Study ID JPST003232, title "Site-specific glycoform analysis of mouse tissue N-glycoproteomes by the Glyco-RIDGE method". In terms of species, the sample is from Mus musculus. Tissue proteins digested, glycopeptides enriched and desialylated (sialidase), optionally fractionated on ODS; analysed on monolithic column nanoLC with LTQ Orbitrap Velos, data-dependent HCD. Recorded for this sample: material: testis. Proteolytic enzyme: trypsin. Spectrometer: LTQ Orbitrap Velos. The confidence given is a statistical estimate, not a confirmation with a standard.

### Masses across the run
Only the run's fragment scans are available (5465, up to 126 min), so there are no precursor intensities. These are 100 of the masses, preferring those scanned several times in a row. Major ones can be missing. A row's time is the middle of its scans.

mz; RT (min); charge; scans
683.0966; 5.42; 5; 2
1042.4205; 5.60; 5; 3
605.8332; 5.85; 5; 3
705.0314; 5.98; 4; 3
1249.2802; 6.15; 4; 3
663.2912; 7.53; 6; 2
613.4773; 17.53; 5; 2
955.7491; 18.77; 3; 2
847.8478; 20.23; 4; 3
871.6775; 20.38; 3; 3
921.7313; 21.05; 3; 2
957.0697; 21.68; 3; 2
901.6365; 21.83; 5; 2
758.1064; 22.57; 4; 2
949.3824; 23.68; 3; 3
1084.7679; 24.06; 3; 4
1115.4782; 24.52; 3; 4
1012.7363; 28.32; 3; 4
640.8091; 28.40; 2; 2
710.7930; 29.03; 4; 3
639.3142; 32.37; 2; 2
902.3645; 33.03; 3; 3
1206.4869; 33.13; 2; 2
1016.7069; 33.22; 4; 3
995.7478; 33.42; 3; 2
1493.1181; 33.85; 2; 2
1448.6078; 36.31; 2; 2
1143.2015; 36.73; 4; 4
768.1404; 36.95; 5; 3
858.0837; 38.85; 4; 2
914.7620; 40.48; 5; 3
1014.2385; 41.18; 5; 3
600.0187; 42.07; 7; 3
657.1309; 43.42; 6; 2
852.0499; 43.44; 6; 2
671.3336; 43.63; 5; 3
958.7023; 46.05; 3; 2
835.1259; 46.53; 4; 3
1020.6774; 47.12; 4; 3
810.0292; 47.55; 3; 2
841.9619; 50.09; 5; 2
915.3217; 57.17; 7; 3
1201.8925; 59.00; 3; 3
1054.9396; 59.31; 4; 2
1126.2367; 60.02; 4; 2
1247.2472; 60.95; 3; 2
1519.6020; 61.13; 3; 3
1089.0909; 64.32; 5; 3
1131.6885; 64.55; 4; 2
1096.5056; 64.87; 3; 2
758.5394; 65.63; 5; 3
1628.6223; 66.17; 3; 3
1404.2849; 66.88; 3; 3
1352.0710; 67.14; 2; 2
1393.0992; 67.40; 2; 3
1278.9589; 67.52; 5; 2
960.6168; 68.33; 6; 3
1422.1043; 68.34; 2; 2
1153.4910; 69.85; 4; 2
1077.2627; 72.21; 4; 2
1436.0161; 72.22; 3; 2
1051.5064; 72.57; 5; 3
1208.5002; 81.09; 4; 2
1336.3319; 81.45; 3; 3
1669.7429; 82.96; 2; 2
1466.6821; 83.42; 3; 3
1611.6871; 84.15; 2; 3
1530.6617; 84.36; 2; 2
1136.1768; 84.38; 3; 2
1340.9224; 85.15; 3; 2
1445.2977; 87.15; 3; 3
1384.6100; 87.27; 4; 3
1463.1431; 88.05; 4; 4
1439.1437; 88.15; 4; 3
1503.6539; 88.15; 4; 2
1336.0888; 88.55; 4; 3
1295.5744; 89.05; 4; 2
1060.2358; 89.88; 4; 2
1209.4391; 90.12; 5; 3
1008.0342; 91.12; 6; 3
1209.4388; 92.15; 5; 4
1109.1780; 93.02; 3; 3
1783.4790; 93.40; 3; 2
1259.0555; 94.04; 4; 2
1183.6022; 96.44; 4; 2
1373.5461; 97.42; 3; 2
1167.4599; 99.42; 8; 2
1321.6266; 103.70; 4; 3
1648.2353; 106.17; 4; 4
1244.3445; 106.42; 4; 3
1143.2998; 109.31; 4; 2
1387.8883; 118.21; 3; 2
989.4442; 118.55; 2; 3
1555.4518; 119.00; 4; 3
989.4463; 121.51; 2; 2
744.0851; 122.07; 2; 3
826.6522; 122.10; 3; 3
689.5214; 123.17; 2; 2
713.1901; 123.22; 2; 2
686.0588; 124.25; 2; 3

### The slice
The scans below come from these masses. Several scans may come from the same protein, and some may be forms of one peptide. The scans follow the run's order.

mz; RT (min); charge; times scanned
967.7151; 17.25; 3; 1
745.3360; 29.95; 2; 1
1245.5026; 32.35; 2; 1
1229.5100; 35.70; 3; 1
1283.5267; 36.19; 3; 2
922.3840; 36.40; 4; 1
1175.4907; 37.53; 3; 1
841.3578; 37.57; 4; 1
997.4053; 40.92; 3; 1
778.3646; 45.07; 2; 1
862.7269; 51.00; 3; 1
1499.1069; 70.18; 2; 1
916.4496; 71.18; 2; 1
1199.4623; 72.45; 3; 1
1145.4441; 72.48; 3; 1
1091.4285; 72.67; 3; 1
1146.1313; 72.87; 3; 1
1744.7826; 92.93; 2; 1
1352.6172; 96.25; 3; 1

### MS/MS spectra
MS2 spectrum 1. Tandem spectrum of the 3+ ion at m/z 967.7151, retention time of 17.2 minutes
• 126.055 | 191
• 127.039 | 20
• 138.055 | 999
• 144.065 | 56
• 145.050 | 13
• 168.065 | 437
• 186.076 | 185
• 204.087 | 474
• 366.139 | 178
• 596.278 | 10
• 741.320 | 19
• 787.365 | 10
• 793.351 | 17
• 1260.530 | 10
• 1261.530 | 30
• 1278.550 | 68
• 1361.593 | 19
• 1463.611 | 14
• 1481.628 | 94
Likeliest peptide: no reliable match

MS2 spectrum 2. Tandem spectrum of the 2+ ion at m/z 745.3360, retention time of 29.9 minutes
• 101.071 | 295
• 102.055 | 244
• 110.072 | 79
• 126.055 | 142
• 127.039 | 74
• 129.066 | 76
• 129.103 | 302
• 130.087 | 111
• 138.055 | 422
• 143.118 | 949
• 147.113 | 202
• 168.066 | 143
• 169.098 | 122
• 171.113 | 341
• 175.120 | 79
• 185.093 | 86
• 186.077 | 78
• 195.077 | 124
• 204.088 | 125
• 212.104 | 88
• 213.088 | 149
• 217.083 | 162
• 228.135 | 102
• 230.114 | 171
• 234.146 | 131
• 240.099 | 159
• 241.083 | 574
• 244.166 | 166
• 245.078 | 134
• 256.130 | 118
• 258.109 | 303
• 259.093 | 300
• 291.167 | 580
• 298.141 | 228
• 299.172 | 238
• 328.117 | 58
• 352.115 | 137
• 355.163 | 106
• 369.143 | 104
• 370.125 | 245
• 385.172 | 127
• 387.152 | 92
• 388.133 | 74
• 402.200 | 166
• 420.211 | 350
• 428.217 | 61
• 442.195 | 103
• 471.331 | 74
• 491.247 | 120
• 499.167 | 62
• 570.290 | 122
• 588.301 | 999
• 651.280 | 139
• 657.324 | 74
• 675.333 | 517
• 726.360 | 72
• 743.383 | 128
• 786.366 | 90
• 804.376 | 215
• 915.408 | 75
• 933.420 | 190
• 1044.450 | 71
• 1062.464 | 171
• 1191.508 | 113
Likeliest peptide: AVQEEEESPAEGSK
Est. probability: 0.99
Fragment matches:
  147.113 y1+
  234.146 y2+
  291.167 y3+
  420.211 y4+
  491.247 y5+
  588.301 y6+
  675.333 y7+
  804.376 y8+
  933.420 y9+
  1062.464 y10+
  1191.508 y11+
  171.113 b2+
  299.172 b3+
  428.217 b4+
  129.103 y1-H2O+
  130.087 y1-NH3+
  402.200 y4-H2O+
  570.290 y6-H2O+
  657.324 y7-H2O+
  786.366 y8-H2O+
  915.408 y9-H2O+
  1044.450 y10-H2O+
  651.280 y12-H2O++
  143.118 a2+
  169.098 int PA
  185.093 int SP
  217.083 int ES
  228.135 int VQ
  230.114 int QE-CO
  240.099 int QE-H2O
  241.083 int EE-H2O
  256.130 int SPA
  258.109 int QE
  259.093 int EE
  298.141 int PAE
  355.163 int PAEG
  369.143 int QEE-H2O
  385.172 int ESPA
  387.152 int QEE
  442.195 int PAEGS
  101.071 Imm-Q
  102.055 Imm-E

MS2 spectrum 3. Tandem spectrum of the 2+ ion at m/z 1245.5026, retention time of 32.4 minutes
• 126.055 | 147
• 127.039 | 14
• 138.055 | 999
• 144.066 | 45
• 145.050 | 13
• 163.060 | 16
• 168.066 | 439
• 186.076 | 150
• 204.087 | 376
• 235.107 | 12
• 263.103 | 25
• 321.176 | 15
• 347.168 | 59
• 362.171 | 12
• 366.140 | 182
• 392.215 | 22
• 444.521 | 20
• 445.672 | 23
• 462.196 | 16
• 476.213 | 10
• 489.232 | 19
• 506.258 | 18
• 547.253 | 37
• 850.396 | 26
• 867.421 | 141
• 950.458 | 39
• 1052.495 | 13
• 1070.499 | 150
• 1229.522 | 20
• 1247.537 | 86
Likeliest peptide: DFVN(HexNAc4Hex5)ASSK
Est. probability: 0.90
Fragment matches:
  321.176 y3+
  392.215 y4+
  506.258 y5+
  263.103 b2+
  362.171 b3+
  476.213 b4+
  547.253 b5+
  489.232 y5-NH3+
  235.107 a2+
  138.055 ox HexNAc fragment
  144.066 ox HexNAc fragment
  168.066 ox HexNAc-2H2O
  186.076 ox HexNAc-H2O
  204.087 ox HexNAc
  366.140 ox HexHexNAc
  867.421 Y0+
  1070.499 Y1+

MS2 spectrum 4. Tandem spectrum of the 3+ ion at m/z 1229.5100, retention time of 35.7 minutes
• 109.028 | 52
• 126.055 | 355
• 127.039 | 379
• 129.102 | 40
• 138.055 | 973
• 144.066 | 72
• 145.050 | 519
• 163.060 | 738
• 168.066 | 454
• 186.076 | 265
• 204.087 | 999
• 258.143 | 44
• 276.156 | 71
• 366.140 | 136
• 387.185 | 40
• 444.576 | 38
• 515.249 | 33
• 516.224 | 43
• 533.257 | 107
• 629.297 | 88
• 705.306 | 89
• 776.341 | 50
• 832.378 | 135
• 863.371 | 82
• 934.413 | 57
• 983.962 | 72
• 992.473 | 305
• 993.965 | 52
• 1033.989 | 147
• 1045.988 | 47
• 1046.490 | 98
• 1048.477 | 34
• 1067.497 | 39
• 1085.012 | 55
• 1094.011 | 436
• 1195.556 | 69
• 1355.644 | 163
Likeliest peptide: NGTRAEPPLNASAGDQEEK, carrying an N-glycan of composition HexNAc2Hex8 (+1702.581 Da) at an undetermined site
Est. probability: 0.90
Fragment matches:
  276.156 y2+
  533.257 y4+
  705.306 y6+
  776.341 y7+
  863.371 y8+
  934.413 y9+
  1355.644 y13+
  629.297 b6+
  129.102 y1-H2O+
  258.143 y2-H2O+
  387.185 y3-H2O+
  515.249 y4-H2O+
  138.055 ox HexNAc fragment
  144.066 ox HexNAc fragment
  168.066 ox HexNAc-2H2O
  186.076 ox HexNAc-H2O
  204.087 ox HexNAc
  366.140 ox HexHexNAc
  992.473 Y0++
  1094.011 Y1++
  1195.556 Y2++

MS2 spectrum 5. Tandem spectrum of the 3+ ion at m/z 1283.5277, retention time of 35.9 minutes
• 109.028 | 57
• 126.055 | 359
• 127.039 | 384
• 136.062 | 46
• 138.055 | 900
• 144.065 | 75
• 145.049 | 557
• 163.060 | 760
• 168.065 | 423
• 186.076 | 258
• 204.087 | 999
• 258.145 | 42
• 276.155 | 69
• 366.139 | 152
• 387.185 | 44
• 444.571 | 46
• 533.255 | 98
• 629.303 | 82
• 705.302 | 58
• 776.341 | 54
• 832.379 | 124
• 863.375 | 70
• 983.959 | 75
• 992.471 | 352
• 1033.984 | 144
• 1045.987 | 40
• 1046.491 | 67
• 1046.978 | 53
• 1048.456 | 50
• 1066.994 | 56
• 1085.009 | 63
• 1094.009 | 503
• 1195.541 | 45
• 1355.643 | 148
Likeliest peptide: NGTRAEPPLNASAGDQEEK, carrying an N-glycan of composition HexNAc2Hex9 (+1864.634 Da) at an undetermined site
Est. probability: 0.90
Fragment matches:
  276.155 y2+
  533.255 y4+
  705.302 y6+
  776.341 y7+
  863.375 y8+
  1048.456 y10+
  1355.643 y13+
  629.303 b6+
  258.145 y2-H2O+
  387.185 y3-H2O+
  138.055 ox HexNAc fragment
  144.065 ox HexNAc fragment
  168.065 ox HexNAc-2H2O
  186.076 ox HexNAc-H2O
  204.087 ox HexNAc
  366.139 ox HexHexNAc
  992.471 Y0++
  1094.009 Y1++
  1195.541 Y2++

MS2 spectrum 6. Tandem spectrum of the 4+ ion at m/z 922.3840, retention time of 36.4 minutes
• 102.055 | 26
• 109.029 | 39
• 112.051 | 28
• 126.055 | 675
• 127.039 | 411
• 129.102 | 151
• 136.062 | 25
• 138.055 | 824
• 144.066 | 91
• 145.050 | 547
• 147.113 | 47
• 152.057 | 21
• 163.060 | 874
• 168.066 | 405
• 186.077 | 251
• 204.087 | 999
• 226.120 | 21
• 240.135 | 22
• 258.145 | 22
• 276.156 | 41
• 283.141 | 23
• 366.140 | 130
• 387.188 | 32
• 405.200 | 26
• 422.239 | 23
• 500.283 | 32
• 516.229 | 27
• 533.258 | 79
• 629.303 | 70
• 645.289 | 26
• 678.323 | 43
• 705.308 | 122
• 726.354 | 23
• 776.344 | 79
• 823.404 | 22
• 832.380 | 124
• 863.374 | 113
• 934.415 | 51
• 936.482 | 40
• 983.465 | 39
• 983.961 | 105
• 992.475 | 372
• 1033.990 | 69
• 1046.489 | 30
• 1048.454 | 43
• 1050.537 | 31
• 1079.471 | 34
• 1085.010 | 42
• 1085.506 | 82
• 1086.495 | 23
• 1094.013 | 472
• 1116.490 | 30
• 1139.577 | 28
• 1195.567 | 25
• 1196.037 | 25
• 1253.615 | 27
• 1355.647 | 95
Likeliest peptide: NGTRAEPPLNASAGDQEEK + an N-glycan of composition HexNAc2Hex8 (+1702.581 Da) (site open)
Est. probability: 0.90
Fragment matches:
  147.113 y1+
  276.156 y2+
  405.200 y3+
  533.258 y4+
  705.308 y6+
  776.344 y7+
  863.374 y8+
  934.415 y9+
  1048.454 y10+
  1355.647 y13+
  678.323 y13++
  629.303 b6+
  726.354 b7+
  823.404 b8+
  936.482 b9+
  1050.537 b10+
  129.102 y1-H2O+
  258.145 y2-H2O+
  387.188 y3-H2O+
  516.229 y4-NH3+
  138.055 ox HexNAc fragment
  144.066 ox HexNAc fragment
  168.066 ox HexNAc-2H2O
  186.077 ox HexNAc-H2O
  204.087 ox HexNAc
  366.140 ox HexHexNAc
  992.475 Y0++
  1094.013 Y1++
  1195.567 Y2++
  422.239 int PPLN
  102.055 Imm-E

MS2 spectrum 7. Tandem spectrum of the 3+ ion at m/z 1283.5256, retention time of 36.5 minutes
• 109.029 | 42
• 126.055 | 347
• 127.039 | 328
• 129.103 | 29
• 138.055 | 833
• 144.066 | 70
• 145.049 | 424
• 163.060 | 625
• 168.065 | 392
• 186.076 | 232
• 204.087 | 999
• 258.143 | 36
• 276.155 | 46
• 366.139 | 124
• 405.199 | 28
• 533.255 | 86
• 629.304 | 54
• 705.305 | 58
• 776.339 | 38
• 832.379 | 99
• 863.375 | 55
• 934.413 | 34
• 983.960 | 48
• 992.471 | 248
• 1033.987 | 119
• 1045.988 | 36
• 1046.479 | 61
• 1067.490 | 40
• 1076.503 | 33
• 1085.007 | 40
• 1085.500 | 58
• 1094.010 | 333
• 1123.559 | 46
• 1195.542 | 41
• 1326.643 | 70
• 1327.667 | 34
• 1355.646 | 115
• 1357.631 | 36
Likeliest peptide: NGTRAEPPLNASAGDQEEK, carrying an N-glycan of composition HexNAc2Hex9 (+1864.634 Da) at an undetermined site
Est. probability: 0.90
Fragment matches:
  276.155 y2+
  405.199 y3+
  533.255 y4+
  705.305 y6+
  776.339 y7+
  863.375 y8+
  934.413 y9+
  1355.646 y13+
  629.304 b6+
  129.103 y1-H2O+
  258.143 y2-H2O+
  138.055 ox HexNAc fragment
  144.066 ox HexNAc fragment
  168.065 ox HexNAc-2H2O
  186.076 ox HexNAc-H2O
  204.087 ox HexNAc
  366.139 ox HexHexNAc
  992.471 Y0++
  1094.010 Y1++
  1195.542 Y2++

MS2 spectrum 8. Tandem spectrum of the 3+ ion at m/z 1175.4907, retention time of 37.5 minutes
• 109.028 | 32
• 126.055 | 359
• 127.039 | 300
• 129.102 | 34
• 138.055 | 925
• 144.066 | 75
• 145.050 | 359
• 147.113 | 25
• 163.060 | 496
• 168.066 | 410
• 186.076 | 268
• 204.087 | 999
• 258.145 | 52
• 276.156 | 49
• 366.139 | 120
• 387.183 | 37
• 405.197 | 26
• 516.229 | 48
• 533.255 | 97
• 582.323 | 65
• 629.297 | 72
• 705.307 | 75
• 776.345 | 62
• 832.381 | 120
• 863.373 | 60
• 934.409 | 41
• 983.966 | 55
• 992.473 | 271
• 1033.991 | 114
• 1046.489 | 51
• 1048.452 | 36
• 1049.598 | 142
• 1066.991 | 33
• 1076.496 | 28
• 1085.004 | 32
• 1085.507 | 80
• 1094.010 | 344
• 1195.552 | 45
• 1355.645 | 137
Likeliest peptide: NGTRAEPPLNASAGDQEEK + an N-glycan of composition HexNAc2Hex7 (+1540.529 Da) (site open)
Est. probability: 0.90
Fragment matches:
  147.113 y1+
  276.156 y2+
  405.197 y3+
  533.255 y4+
  705.307 y6+
  776.345 y7+
  863.373 y8+
  934.409 y9+
  1048.452 y10+
  1355.645 y13+
  629.297 b6+
  129.102 y1-H2O+
  258.145 y2-H2O+
  387.183 y3-H2O+
  516.229 y4-NH3+
  138.055 ox HexNAc fragment
  144.066 ox HexNAc fragment
  168.066 ox HexNAc-2H2O
  186.076 ox HexNAc-H2O
  204.087 ox HexNAc
  366.139 ox HexHexNAc
  992.473 Y0++
  1094.010 Y1++
  1195.552 Y2++

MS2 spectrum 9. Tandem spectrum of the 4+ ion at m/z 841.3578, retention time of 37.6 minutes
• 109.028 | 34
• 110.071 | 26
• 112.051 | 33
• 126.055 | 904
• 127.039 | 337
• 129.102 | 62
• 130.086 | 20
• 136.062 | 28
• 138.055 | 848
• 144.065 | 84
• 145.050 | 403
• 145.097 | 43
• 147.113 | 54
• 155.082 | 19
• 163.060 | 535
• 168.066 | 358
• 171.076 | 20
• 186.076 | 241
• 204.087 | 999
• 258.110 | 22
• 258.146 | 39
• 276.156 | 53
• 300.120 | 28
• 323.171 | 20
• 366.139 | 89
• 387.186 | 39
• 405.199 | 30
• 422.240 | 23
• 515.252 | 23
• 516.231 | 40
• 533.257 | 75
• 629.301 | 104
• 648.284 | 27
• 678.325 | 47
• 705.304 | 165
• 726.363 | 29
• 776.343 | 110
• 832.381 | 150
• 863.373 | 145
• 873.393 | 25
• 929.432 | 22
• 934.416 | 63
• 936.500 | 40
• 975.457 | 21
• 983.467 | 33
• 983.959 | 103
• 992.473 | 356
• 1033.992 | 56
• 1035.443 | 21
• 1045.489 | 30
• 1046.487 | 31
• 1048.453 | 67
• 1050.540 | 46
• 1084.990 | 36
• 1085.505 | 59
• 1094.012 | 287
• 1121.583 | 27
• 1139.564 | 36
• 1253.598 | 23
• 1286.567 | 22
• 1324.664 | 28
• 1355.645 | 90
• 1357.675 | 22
Likeliest peptide: NGTRAEPPLNASAGDQEEK and an N-glycan of composition HexNAc2Hex6 (+1378.476 Da), position not fixed by the fragments
Est. probability: 0.90
Fragment matches:
  147.113 y1+
  276.156 y2+
  405.199 y3+
  533.257 y4+
  648.284 y5+
  705.304 y6+
  776.343 y7+
  863.373 y8+
  934.416 y9+
  1048.453 y10+
  1355.645 y13+
  678.325 y13++
  629.301 b6+
  726.363 b7+
  936.500 b9+
  1050.540 b10+
  1121.583 b11+
  129.102 y1-H2O+
  130.086 y1-NH3+
  258.146 y2-H2O+
  387.186 y3-H2O+
  515.252 y4-H2O+
  516.231 y4-NH3+
  138.055 ox HexNAc fragment
  144.065 ox HexNAc fragment
  168.066 ox HexNAc-2H2O
  186.076 ox HexNAc-H2O
  204.087 ox HexNAc
  366.139 ox HexHexNAc
  992.473 Y0++
  1094.012 Y1++
  258.110 int QE
  422.240 int PPLN

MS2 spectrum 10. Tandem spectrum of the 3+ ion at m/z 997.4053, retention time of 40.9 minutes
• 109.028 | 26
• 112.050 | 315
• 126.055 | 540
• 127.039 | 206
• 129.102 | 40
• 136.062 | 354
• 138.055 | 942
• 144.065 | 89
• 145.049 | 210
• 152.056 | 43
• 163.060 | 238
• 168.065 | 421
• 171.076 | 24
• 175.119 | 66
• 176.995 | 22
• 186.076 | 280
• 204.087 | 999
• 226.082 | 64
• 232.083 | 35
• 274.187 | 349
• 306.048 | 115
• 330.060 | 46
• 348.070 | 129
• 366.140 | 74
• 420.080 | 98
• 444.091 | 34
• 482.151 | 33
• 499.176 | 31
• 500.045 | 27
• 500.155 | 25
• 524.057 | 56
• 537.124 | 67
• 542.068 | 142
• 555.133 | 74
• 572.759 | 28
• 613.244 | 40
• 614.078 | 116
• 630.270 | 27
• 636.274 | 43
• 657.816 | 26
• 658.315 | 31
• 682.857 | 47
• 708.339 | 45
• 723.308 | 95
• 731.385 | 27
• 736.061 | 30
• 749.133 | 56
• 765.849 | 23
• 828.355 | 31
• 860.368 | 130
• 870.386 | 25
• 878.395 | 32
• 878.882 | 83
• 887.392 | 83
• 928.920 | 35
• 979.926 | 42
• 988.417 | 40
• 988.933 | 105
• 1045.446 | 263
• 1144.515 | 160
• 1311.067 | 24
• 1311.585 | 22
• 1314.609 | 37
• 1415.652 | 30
Likeliest peptide: EN(HexNAc2Hex5)DTGIVGQHSSC(cam)DVR
Est. probability: 0.90
Fragment matches:
  175.119 y1+
  274.187 y2+
  636.274 y5+
  723.308 y6+
  860.368 y7+
  988.417 y8+
  1045.446 y9+
  1144.515 y10+
  572.759 y10++
  1314.609 y12+
  657.816 y12++
  1415.652 y13+
  708.339 y13++
  765.849 y14++
  630.270 b6+
  226.082 b2-H2O+
  499.176 b5-H2O+
  500.155 b5-NH3+
  613.244 b6-NH3+
  138.055 ox HexNAc fragment
  144.065 ox HexNAc fragment
  168.065 ox HexNAc-2H2O
  186.076 ox HexNAc-H2O
  204.087 ox HexNAc
  366.140 ox HexHexNAc
  887.392 Y0++
  988.933 Y1++
  658.315 y12++ isotope

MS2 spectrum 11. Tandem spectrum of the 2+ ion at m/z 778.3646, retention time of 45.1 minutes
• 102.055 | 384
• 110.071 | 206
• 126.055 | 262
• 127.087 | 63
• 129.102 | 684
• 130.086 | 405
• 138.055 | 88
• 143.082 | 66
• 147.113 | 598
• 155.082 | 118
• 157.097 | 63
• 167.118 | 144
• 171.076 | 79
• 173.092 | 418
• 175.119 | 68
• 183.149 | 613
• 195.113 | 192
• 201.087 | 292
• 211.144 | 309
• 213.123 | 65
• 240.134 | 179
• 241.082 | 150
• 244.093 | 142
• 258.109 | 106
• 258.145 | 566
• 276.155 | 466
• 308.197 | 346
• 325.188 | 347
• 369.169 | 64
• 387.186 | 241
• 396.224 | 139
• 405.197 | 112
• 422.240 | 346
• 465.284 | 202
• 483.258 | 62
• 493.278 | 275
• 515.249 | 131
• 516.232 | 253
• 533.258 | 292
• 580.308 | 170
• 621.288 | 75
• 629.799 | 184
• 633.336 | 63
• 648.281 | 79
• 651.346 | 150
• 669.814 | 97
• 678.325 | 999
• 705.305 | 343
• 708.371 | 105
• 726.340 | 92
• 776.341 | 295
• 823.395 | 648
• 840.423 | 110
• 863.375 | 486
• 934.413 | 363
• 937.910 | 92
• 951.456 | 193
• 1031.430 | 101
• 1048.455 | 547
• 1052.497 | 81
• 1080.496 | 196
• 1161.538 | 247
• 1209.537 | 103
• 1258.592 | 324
Likeliest peptide: AEPPLNASAGDQEEK
Est. probability: 0.99
Fragment matches:
  147.113 y1+
  276.155 y2+
  405.197 y3+
  533.258 y4+
  648.281 y5+
  705.305 y6+
  776.341 y7+
  863.375 y8+
  934.413 y9+
  1048.455 y10+
  1161.538 y11+
  1258.592 y12+
  629.799 y12++
  678.325 y13++
  201.087 b2+
  129.102 y1-H2O+
  130.086 y1-NH3+
  258.145 y2-H2O+
  387.186 y3-H2O+
  515.249 y4-H2O+
  516.232 y4-NH3+
  1031.430 y10-NH3+
  621.288 y12-NH3++
  669.814 y13-NH3++
  173.092 a2+
  167.118 int PP-CO
  183.149 int PL-CO
  195.113 int PP
  211.144 int PL
  244.093 int DQ
  258.109 int QE
  308.197 int PPL
  325.188 int PLN
  396.224 int PLNA
  422.240 int PPLN
  483.258 int PLNAS
  493.278 int PPLNA
  580.308 int PPLNAS
  102.055 Imm-E

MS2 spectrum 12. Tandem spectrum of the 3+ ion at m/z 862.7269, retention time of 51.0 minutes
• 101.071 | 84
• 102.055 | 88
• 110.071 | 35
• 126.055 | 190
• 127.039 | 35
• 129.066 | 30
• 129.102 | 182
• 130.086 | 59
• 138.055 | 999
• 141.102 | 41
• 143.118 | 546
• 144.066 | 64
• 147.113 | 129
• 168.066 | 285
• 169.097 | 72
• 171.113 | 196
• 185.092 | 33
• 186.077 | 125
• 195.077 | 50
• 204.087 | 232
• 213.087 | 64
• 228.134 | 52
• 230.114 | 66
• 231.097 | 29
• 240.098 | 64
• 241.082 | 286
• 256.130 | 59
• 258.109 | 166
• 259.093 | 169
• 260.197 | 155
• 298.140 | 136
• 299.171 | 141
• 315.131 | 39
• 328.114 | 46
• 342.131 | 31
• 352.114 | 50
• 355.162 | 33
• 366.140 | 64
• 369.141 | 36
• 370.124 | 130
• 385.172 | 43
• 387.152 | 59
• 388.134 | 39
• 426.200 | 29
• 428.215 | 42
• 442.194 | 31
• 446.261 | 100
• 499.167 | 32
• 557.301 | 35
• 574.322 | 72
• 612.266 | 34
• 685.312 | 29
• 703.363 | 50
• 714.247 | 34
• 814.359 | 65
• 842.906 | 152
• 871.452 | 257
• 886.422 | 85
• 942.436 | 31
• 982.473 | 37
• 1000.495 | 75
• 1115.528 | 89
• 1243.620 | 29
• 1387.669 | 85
Against scan 2, the neutral mass is about 1096.50 Da heavier. Shared peaks include scan 2's b2+, b3+, b4+ and y1+. Moved by the same mass: scan 2's y3+ to 1387.669 (y13+ here).
Likeliest peptide: AVQEEEESPAEGSKDEPAEQGELK
Est. probability: 0.99
Fragment matches:
  147.113 y1+
  260.197 y2+
  446.261 y4+
  574.322 y5+
  703.363 y6+
  871.452 y8+
  1000.495 y9+
  1115.528 y10+
  1243.620 y11+
  1387.669 y13+
  842.906 y16++
  886.422 y17++
  171.113 b2+
  299.171 b3+
  428.215 b4+
  129.102 y1-H2O+
  130.086 y1-NH3+
  942.436 y18-NH3++
  143.118 a2+
  240.098 int AEG-H2O
  256.130 int SPA
  258.109 int AEG
  298.140 int PAE
  315.131 int EQG
  342.131 int DEP
  355.162 int PAEG
  369.141 int QEE-H2O
  370.124 int EEE-H2O
  385.172 int ESPA
  387.152 int QEE
  388.134 int EEE
  426.200 int PAEQ
  442.194 int PAEGS
  612.266 int PAEQGE
  101.071 Imm-Q
  102.055 Imm-E

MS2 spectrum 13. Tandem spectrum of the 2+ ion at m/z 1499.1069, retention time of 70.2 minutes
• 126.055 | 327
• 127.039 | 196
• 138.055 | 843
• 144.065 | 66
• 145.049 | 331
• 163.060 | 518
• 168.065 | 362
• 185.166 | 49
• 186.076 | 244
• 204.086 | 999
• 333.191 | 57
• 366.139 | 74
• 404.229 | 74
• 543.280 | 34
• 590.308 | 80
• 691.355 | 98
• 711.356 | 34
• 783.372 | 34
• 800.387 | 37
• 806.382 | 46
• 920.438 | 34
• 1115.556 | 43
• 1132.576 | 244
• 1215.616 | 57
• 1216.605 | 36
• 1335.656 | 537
Likeliest peptide: VIN(HexNAc2Hex9)DTWAWK
Est. probability: 0.90
Fragment matches:
  333.191 y2+
  404.229 y3+
  590.308 y4+
  691.355 y5+
  806.382 y6+
  543.280 b5+
  800.387 b7+
  783.372 b7-NH3+
  185.166 a2+
  138.055 ox HexNAc fragment
  144.065 ox HexNAc fragment
  168.065 ox HexNAc-2H2O
  186.076 ox HexNAc-H2O
  204.086 ox HexNAc
  366.139 ox HexHexNAc
  1132.576 Y0+
  1335.656 Y1+

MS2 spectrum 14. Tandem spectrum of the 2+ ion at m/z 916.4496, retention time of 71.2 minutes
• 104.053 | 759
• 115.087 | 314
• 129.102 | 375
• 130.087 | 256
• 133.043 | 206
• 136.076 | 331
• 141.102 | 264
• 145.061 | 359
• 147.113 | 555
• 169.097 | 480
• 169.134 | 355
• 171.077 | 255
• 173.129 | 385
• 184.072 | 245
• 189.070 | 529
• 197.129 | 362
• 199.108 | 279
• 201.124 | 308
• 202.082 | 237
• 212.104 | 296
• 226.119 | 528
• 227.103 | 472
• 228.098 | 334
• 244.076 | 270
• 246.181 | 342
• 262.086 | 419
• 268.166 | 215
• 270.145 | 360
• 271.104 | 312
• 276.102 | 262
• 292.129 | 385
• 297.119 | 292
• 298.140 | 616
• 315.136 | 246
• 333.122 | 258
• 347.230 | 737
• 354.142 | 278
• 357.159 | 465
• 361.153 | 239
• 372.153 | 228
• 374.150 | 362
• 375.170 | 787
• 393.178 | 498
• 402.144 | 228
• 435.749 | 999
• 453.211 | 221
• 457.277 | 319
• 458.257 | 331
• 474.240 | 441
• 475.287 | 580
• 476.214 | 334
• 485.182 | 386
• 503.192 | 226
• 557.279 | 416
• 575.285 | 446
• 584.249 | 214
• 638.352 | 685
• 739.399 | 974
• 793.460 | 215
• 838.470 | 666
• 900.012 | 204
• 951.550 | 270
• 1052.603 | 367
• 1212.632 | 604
Likeliest peptide: MGSGSTVC(cam)TIVTYQTVK
Est. probability: 0.99
Fragment matches:
  147.113 y1+
  246.181 y2+
  347.230 y3+
  475.287 y4+
  638.352 y5+
  739.399 y6+
  838.470 y7+
  951.550 y8+
  1052.603 y9+
  1212.632 y10+
  189.070 b2+
  276.102 b3+
  333.122 b4+
  129.102 y1-H2O+
  130.087 y1-NH3+
  457.277 y4-H2O+
  458.257 y4-NH3+
  402.144 b5-H2O+
  503.192 b6-H2O+
  184.072 int GSG-H2O
  202.082 int GSG
  357.159 int C(cam)TI-H2O
  361.153 int TVC(cam)
  375.170 int C(cam)TI
  393.178 int TYQ
  474.240 int VC(cam)TI
  104.053 Imm-M
  133.043 Imm-C(cam)
  136.076 Imm-Y

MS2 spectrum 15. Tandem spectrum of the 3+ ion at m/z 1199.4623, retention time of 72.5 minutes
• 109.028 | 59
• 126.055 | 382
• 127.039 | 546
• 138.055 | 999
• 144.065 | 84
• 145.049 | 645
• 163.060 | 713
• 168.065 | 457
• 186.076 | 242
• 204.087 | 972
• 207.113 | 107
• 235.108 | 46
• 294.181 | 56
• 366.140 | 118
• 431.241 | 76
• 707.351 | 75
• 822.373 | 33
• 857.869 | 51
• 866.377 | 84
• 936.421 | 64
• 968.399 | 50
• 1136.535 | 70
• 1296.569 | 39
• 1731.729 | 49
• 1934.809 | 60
Likeliest peptide: SFSN(HexNAc2Hex9)C(cam)SLNDFEHFK
Est. probability: 0.90
Fragment matches:
  294.181 y2+
  431.241 y3+
  707.351 y5+
  822.373 y6+
  936.421 y7+
  1136.535 y9+
  1296.569 y10+
  235.108 b2+
  207.113 a2+
  138.055 ox HexNAc fragment
  144.065 ox HexNAc fragment
  168.065 ox HexNAc-2H2O
  186.076 ox HexNAc-H2O
  204.087 ox HexNAc
  366.140 ox HexHexNAc
  866.377 Y0++
  1731.729 Y0+
  1934.809 Y1+

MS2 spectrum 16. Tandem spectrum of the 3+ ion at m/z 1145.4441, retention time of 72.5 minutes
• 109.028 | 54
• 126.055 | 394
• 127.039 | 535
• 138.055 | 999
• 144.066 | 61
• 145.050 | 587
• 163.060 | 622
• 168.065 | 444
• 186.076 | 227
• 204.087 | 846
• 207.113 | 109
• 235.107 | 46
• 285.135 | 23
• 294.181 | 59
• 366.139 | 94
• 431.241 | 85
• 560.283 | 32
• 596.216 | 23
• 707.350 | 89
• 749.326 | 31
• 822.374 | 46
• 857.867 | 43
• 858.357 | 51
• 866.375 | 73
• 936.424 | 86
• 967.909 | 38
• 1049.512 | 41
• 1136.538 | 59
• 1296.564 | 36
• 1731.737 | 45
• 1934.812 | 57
Likeliest peptide: SFSN(HexNAc2Hex8)C(cam)SLNDFEHFK
Est. probability: 0.90
Fragment matches:
  294.181 y2+
  431.241 y3+
  560.283 y4+
  707.350 y5+
  822.374 y6+
  936.424 y7+
  1049.512 y8+
  1136.538 y9+
  1296.564 y10+
  749.326 y12++
  235.107 b2+
  596.216 b5+
  207.113 a2+
  138.055 ox HexNAc fragment
  144.066 ox HexNAc fragment
  168.065 ox HexNAc-2H2O
  186.076 ox HexNAc-H2O
  204.087 ox HexNAc
  366.139 ox HexHexNAc
  866.375 Y0++
  967.909 Y1++
  1731.737 Y0+
  1934.812 Y1+
  285.135 int HF

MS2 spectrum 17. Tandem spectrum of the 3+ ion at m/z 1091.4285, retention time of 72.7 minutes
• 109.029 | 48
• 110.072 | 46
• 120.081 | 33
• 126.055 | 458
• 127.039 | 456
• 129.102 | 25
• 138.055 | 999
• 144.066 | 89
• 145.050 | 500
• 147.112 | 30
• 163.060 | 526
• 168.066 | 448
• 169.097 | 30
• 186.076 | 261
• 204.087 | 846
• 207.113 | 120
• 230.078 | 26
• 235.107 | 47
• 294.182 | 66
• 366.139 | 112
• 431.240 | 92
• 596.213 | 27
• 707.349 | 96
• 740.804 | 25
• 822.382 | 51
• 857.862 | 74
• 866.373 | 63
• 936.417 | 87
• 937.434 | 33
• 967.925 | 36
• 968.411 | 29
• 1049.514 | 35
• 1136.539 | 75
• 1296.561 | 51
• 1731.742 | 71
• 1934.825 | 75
Likeliest peptide: SFSN(HexNAc2Hex7)C(cam)SLNDFEHFK
Est. probability: 0.90
Fragment matches:
  147.112 y1+
  294.182 y2+
  431.240 y3+
  707.349 y5+
  822.382 y6+
  936.417 y7+
  1049.514 y8+
  1136.539 y9+
  1296.561 y10+
  235.107 b2+
  596.213 b5+
  129.102 y1-H2O+
  740.804 y12-NH3++
  207.113 a2+
  138.055 ox HexNAc fragment
  144.066 ox HexNAc fragment
  168.066 ox HexNAc-2H2O
  186.076 ox HexNAc-H2O
  204.087 ox HexNAc
  366.139 ox HexHexNAc
  866.373 Y0++
  967.925 Y1++
  1731.742 Y0+
  1934.825 Y1+
  230.078 int ND
  110.072 Imm-H
  120.081 Imm-F

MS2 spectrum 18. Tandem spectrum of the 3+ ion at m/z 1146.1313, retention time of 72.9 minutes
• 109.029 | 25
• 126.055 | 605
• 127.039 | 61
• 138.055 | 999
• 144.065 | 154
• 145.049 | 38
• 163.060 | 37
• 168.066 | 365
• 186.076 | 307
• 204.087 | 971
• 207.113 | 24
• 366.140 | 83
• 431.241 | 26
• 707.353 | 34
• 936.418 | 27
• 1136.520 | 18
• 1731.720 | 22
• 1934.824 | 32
Likeliest peptide: SFSN(HexNAc6Hex3)C(cam)SLNDFEHFK
Est. probability: 0.90
Fragment matches:
  431.241 y3+
  707.353 y5+
  936.418 y7+
  1136.520 y9+
  207.113 a2+
  138.055 ox HexNAc fragment
  144.065 ox HexNAc fragment
  168.066 ox HexNAc-2H2O
  186.076 ox HexNAc-H2O
  204.087 ox HexNAc
  366.140 ox HexHexNAc
  1731.720 Y0+
  1934.824 Y1+

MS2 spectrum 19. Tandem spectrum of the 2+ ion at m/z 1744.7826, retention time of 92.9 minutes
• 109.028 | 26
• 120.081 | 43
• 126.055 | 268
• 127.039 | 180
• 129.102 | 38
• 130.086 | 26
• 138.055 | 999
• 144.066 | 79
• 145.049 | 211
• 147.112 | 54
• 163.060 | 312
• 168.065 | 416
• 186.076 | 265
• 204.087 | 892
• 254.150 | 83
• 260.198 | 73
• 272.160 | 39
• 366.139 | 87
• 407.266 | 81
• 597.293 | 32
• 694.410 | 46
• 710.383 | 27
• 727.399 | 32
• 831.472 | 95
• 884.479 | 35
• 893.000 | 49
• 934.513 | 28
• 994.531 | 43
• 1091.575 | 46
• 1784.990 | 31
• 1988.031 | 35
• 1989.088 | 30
Likeliest peptide: LSALDNLLN(HexNAc2Hex8)HSSIFLK picked at isotope +1
Est. probability: 0.90
Fragment matches:
  147.112 y1+
  260.198 y2+
  407.266 y3+
  694.410 y6+
  831.472 y7+
  272.160 b3+
  727.399 b7+
  1091.575 b10+
  129.102 y1-H2O+
  130.086 y1-NH3+
  254.150 b3-H2O+
  597.293 b6-NH3+
  710.383 b7-NH3+
  138.055 ox HexNAc fragment
  144.066 ox HexNAc fragment
  168.065 ox HexNAc-2H2O
  186.076 ox HexNAc-H2O
  204.087 ox HexNAc
  366.139 ox HexHexNAc
  893.000 Y0++
  994.531 Y1++
  1784.990 Y0+
  120.081 Imm-F

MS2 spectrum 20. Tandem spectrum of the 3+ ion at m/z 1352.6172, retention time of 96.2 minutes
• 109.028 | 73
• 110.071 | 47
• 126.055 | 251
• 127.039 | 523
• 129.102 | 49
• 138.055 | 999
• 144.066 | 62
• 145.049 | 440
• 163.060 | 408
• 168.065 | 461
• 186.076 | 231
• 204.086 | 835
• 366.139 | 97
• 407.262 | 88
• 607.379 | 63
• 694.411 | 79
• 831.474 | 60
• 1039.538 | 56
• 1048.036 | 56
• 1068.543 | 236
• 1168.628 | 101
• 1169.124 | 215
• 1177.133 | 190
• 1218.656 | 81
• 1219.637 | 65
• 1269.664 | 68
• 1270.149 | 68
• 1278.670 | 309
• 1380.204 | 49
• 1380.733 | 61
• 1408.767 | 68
Likeliest peptide: WPERLSALDNLLN(HexNAc2Hex8)HSSIFLK
Est. probability: 0.90
Fragment matches:
  407.262 y3+
  607.379 y5+
  694.411 y6+
  831.474 y7+
  1068.543 b9+
  1408.767 b12+
  129.102 y1-H2O+
  138.055 ox HexNAc fragment
  144.066 ox HexNAc fragment
  168.065 ox HexNAc-2H2O
  186.076 ox HexNAc-H2O
  204.086 ox HexNAc
  366.139 ox HexHexNAc
  1177.133 Y0++
  1380.204 Y2++
  110.071 Imm-H

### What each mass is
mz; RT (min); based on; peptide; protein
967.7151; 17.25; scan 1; no label; -
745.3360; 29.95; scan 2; AVQEEEESPAEGSK; Hyou1
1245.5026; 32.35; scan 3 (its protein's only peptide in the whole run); DFVN(HexNAc4Hex5)ASSK; Serpind1 (rests on one peptide)
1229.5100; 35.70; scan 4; NGTRAEPPLNASAGDQEEK with an N-glycan of composition HexNAc2Hex8 (+1702.581 Da); the site is not settled; Hyou1
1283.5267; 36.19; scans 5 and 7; NGTRAEPPLNASAGDQEEK + an N-glycan of composition HexNAc2Hex9 (+1864.634 Da) (site open); Hyou1
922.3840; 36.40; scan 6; NGTRAEPPLNASAGDQEEK plus an N-glycan of composition HexNAc2Hex8 (+1702.581 Da), site not determined; Hyou1
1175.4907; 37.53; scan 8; NGTRAEPPLNASAGDQEEK, carrying an N-glycan of composition HexNAc2Hex7 (+1540.529 Da) at an undetermined site; Hyou1
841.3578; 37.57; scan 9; NGTRAEPPLNASAGDQEEK and an N-glycan of composition HexNAc2Hex6 (+1378.476 Da), position not fixed by the fragments; Hyou1
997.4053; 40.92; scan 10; EN(HexNAc2Hex5)DTGIVGQHSSC(cam)DVR; Entpd2
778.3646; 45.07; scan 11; AEPPLNASAGDQEEK; Hyou1
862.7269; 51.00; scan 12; AVQEEEESPAEGSKDEPAEQGELK; Hyou1
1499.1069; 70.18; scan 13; VIN(HexNAc2Hex9)DTWAWK; Hyou1
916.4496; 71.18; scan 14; MGSGSTVC(cam)TIVTYQTVK; Hyou1
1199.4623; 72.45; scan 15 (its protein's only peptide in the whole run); SFSN(HexNAc2Hex9)C(cam)SLNDFEHFK; Adam32 (rests on one peptide)
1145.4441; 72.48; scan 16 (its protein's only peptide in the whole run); SFSN(HexNAc2Hex8)C(cam)SLNDFEHFK; Adam32 (rests on one peptide)
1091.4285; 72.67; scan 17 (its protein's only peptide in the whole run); SFSN(HexNAc2Hex7)C(cam)SLNDFEHFK; Adam32 (rests on one peptide)
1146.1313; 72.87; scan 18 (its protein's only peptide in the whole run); SFSN(HexNAc6Hex3)C(cam)SLNDFEHFK; Adam32 (rests on one peptide)
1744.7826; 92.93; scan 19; LSALDNLLN(HexNAc2Hex8)HSSIFLK picked at isotope +1; Hyou1
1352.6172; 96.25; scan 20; WPERLSALDNLLN(HexNAc2Hex8)HSSIFLK; Hyou1

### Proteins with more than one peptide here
- Scans 2, 4, 5, 6, 7, 8, 9, 11, 12, 13, 14, 19 and 20: 8 peptides of Hypoxia up-regulated protein 1 (Hyou1, Q9JKR6). These scans cover residues 233-249, 600-623, 818-837, 860-868 and 922-940 of its 999 residues.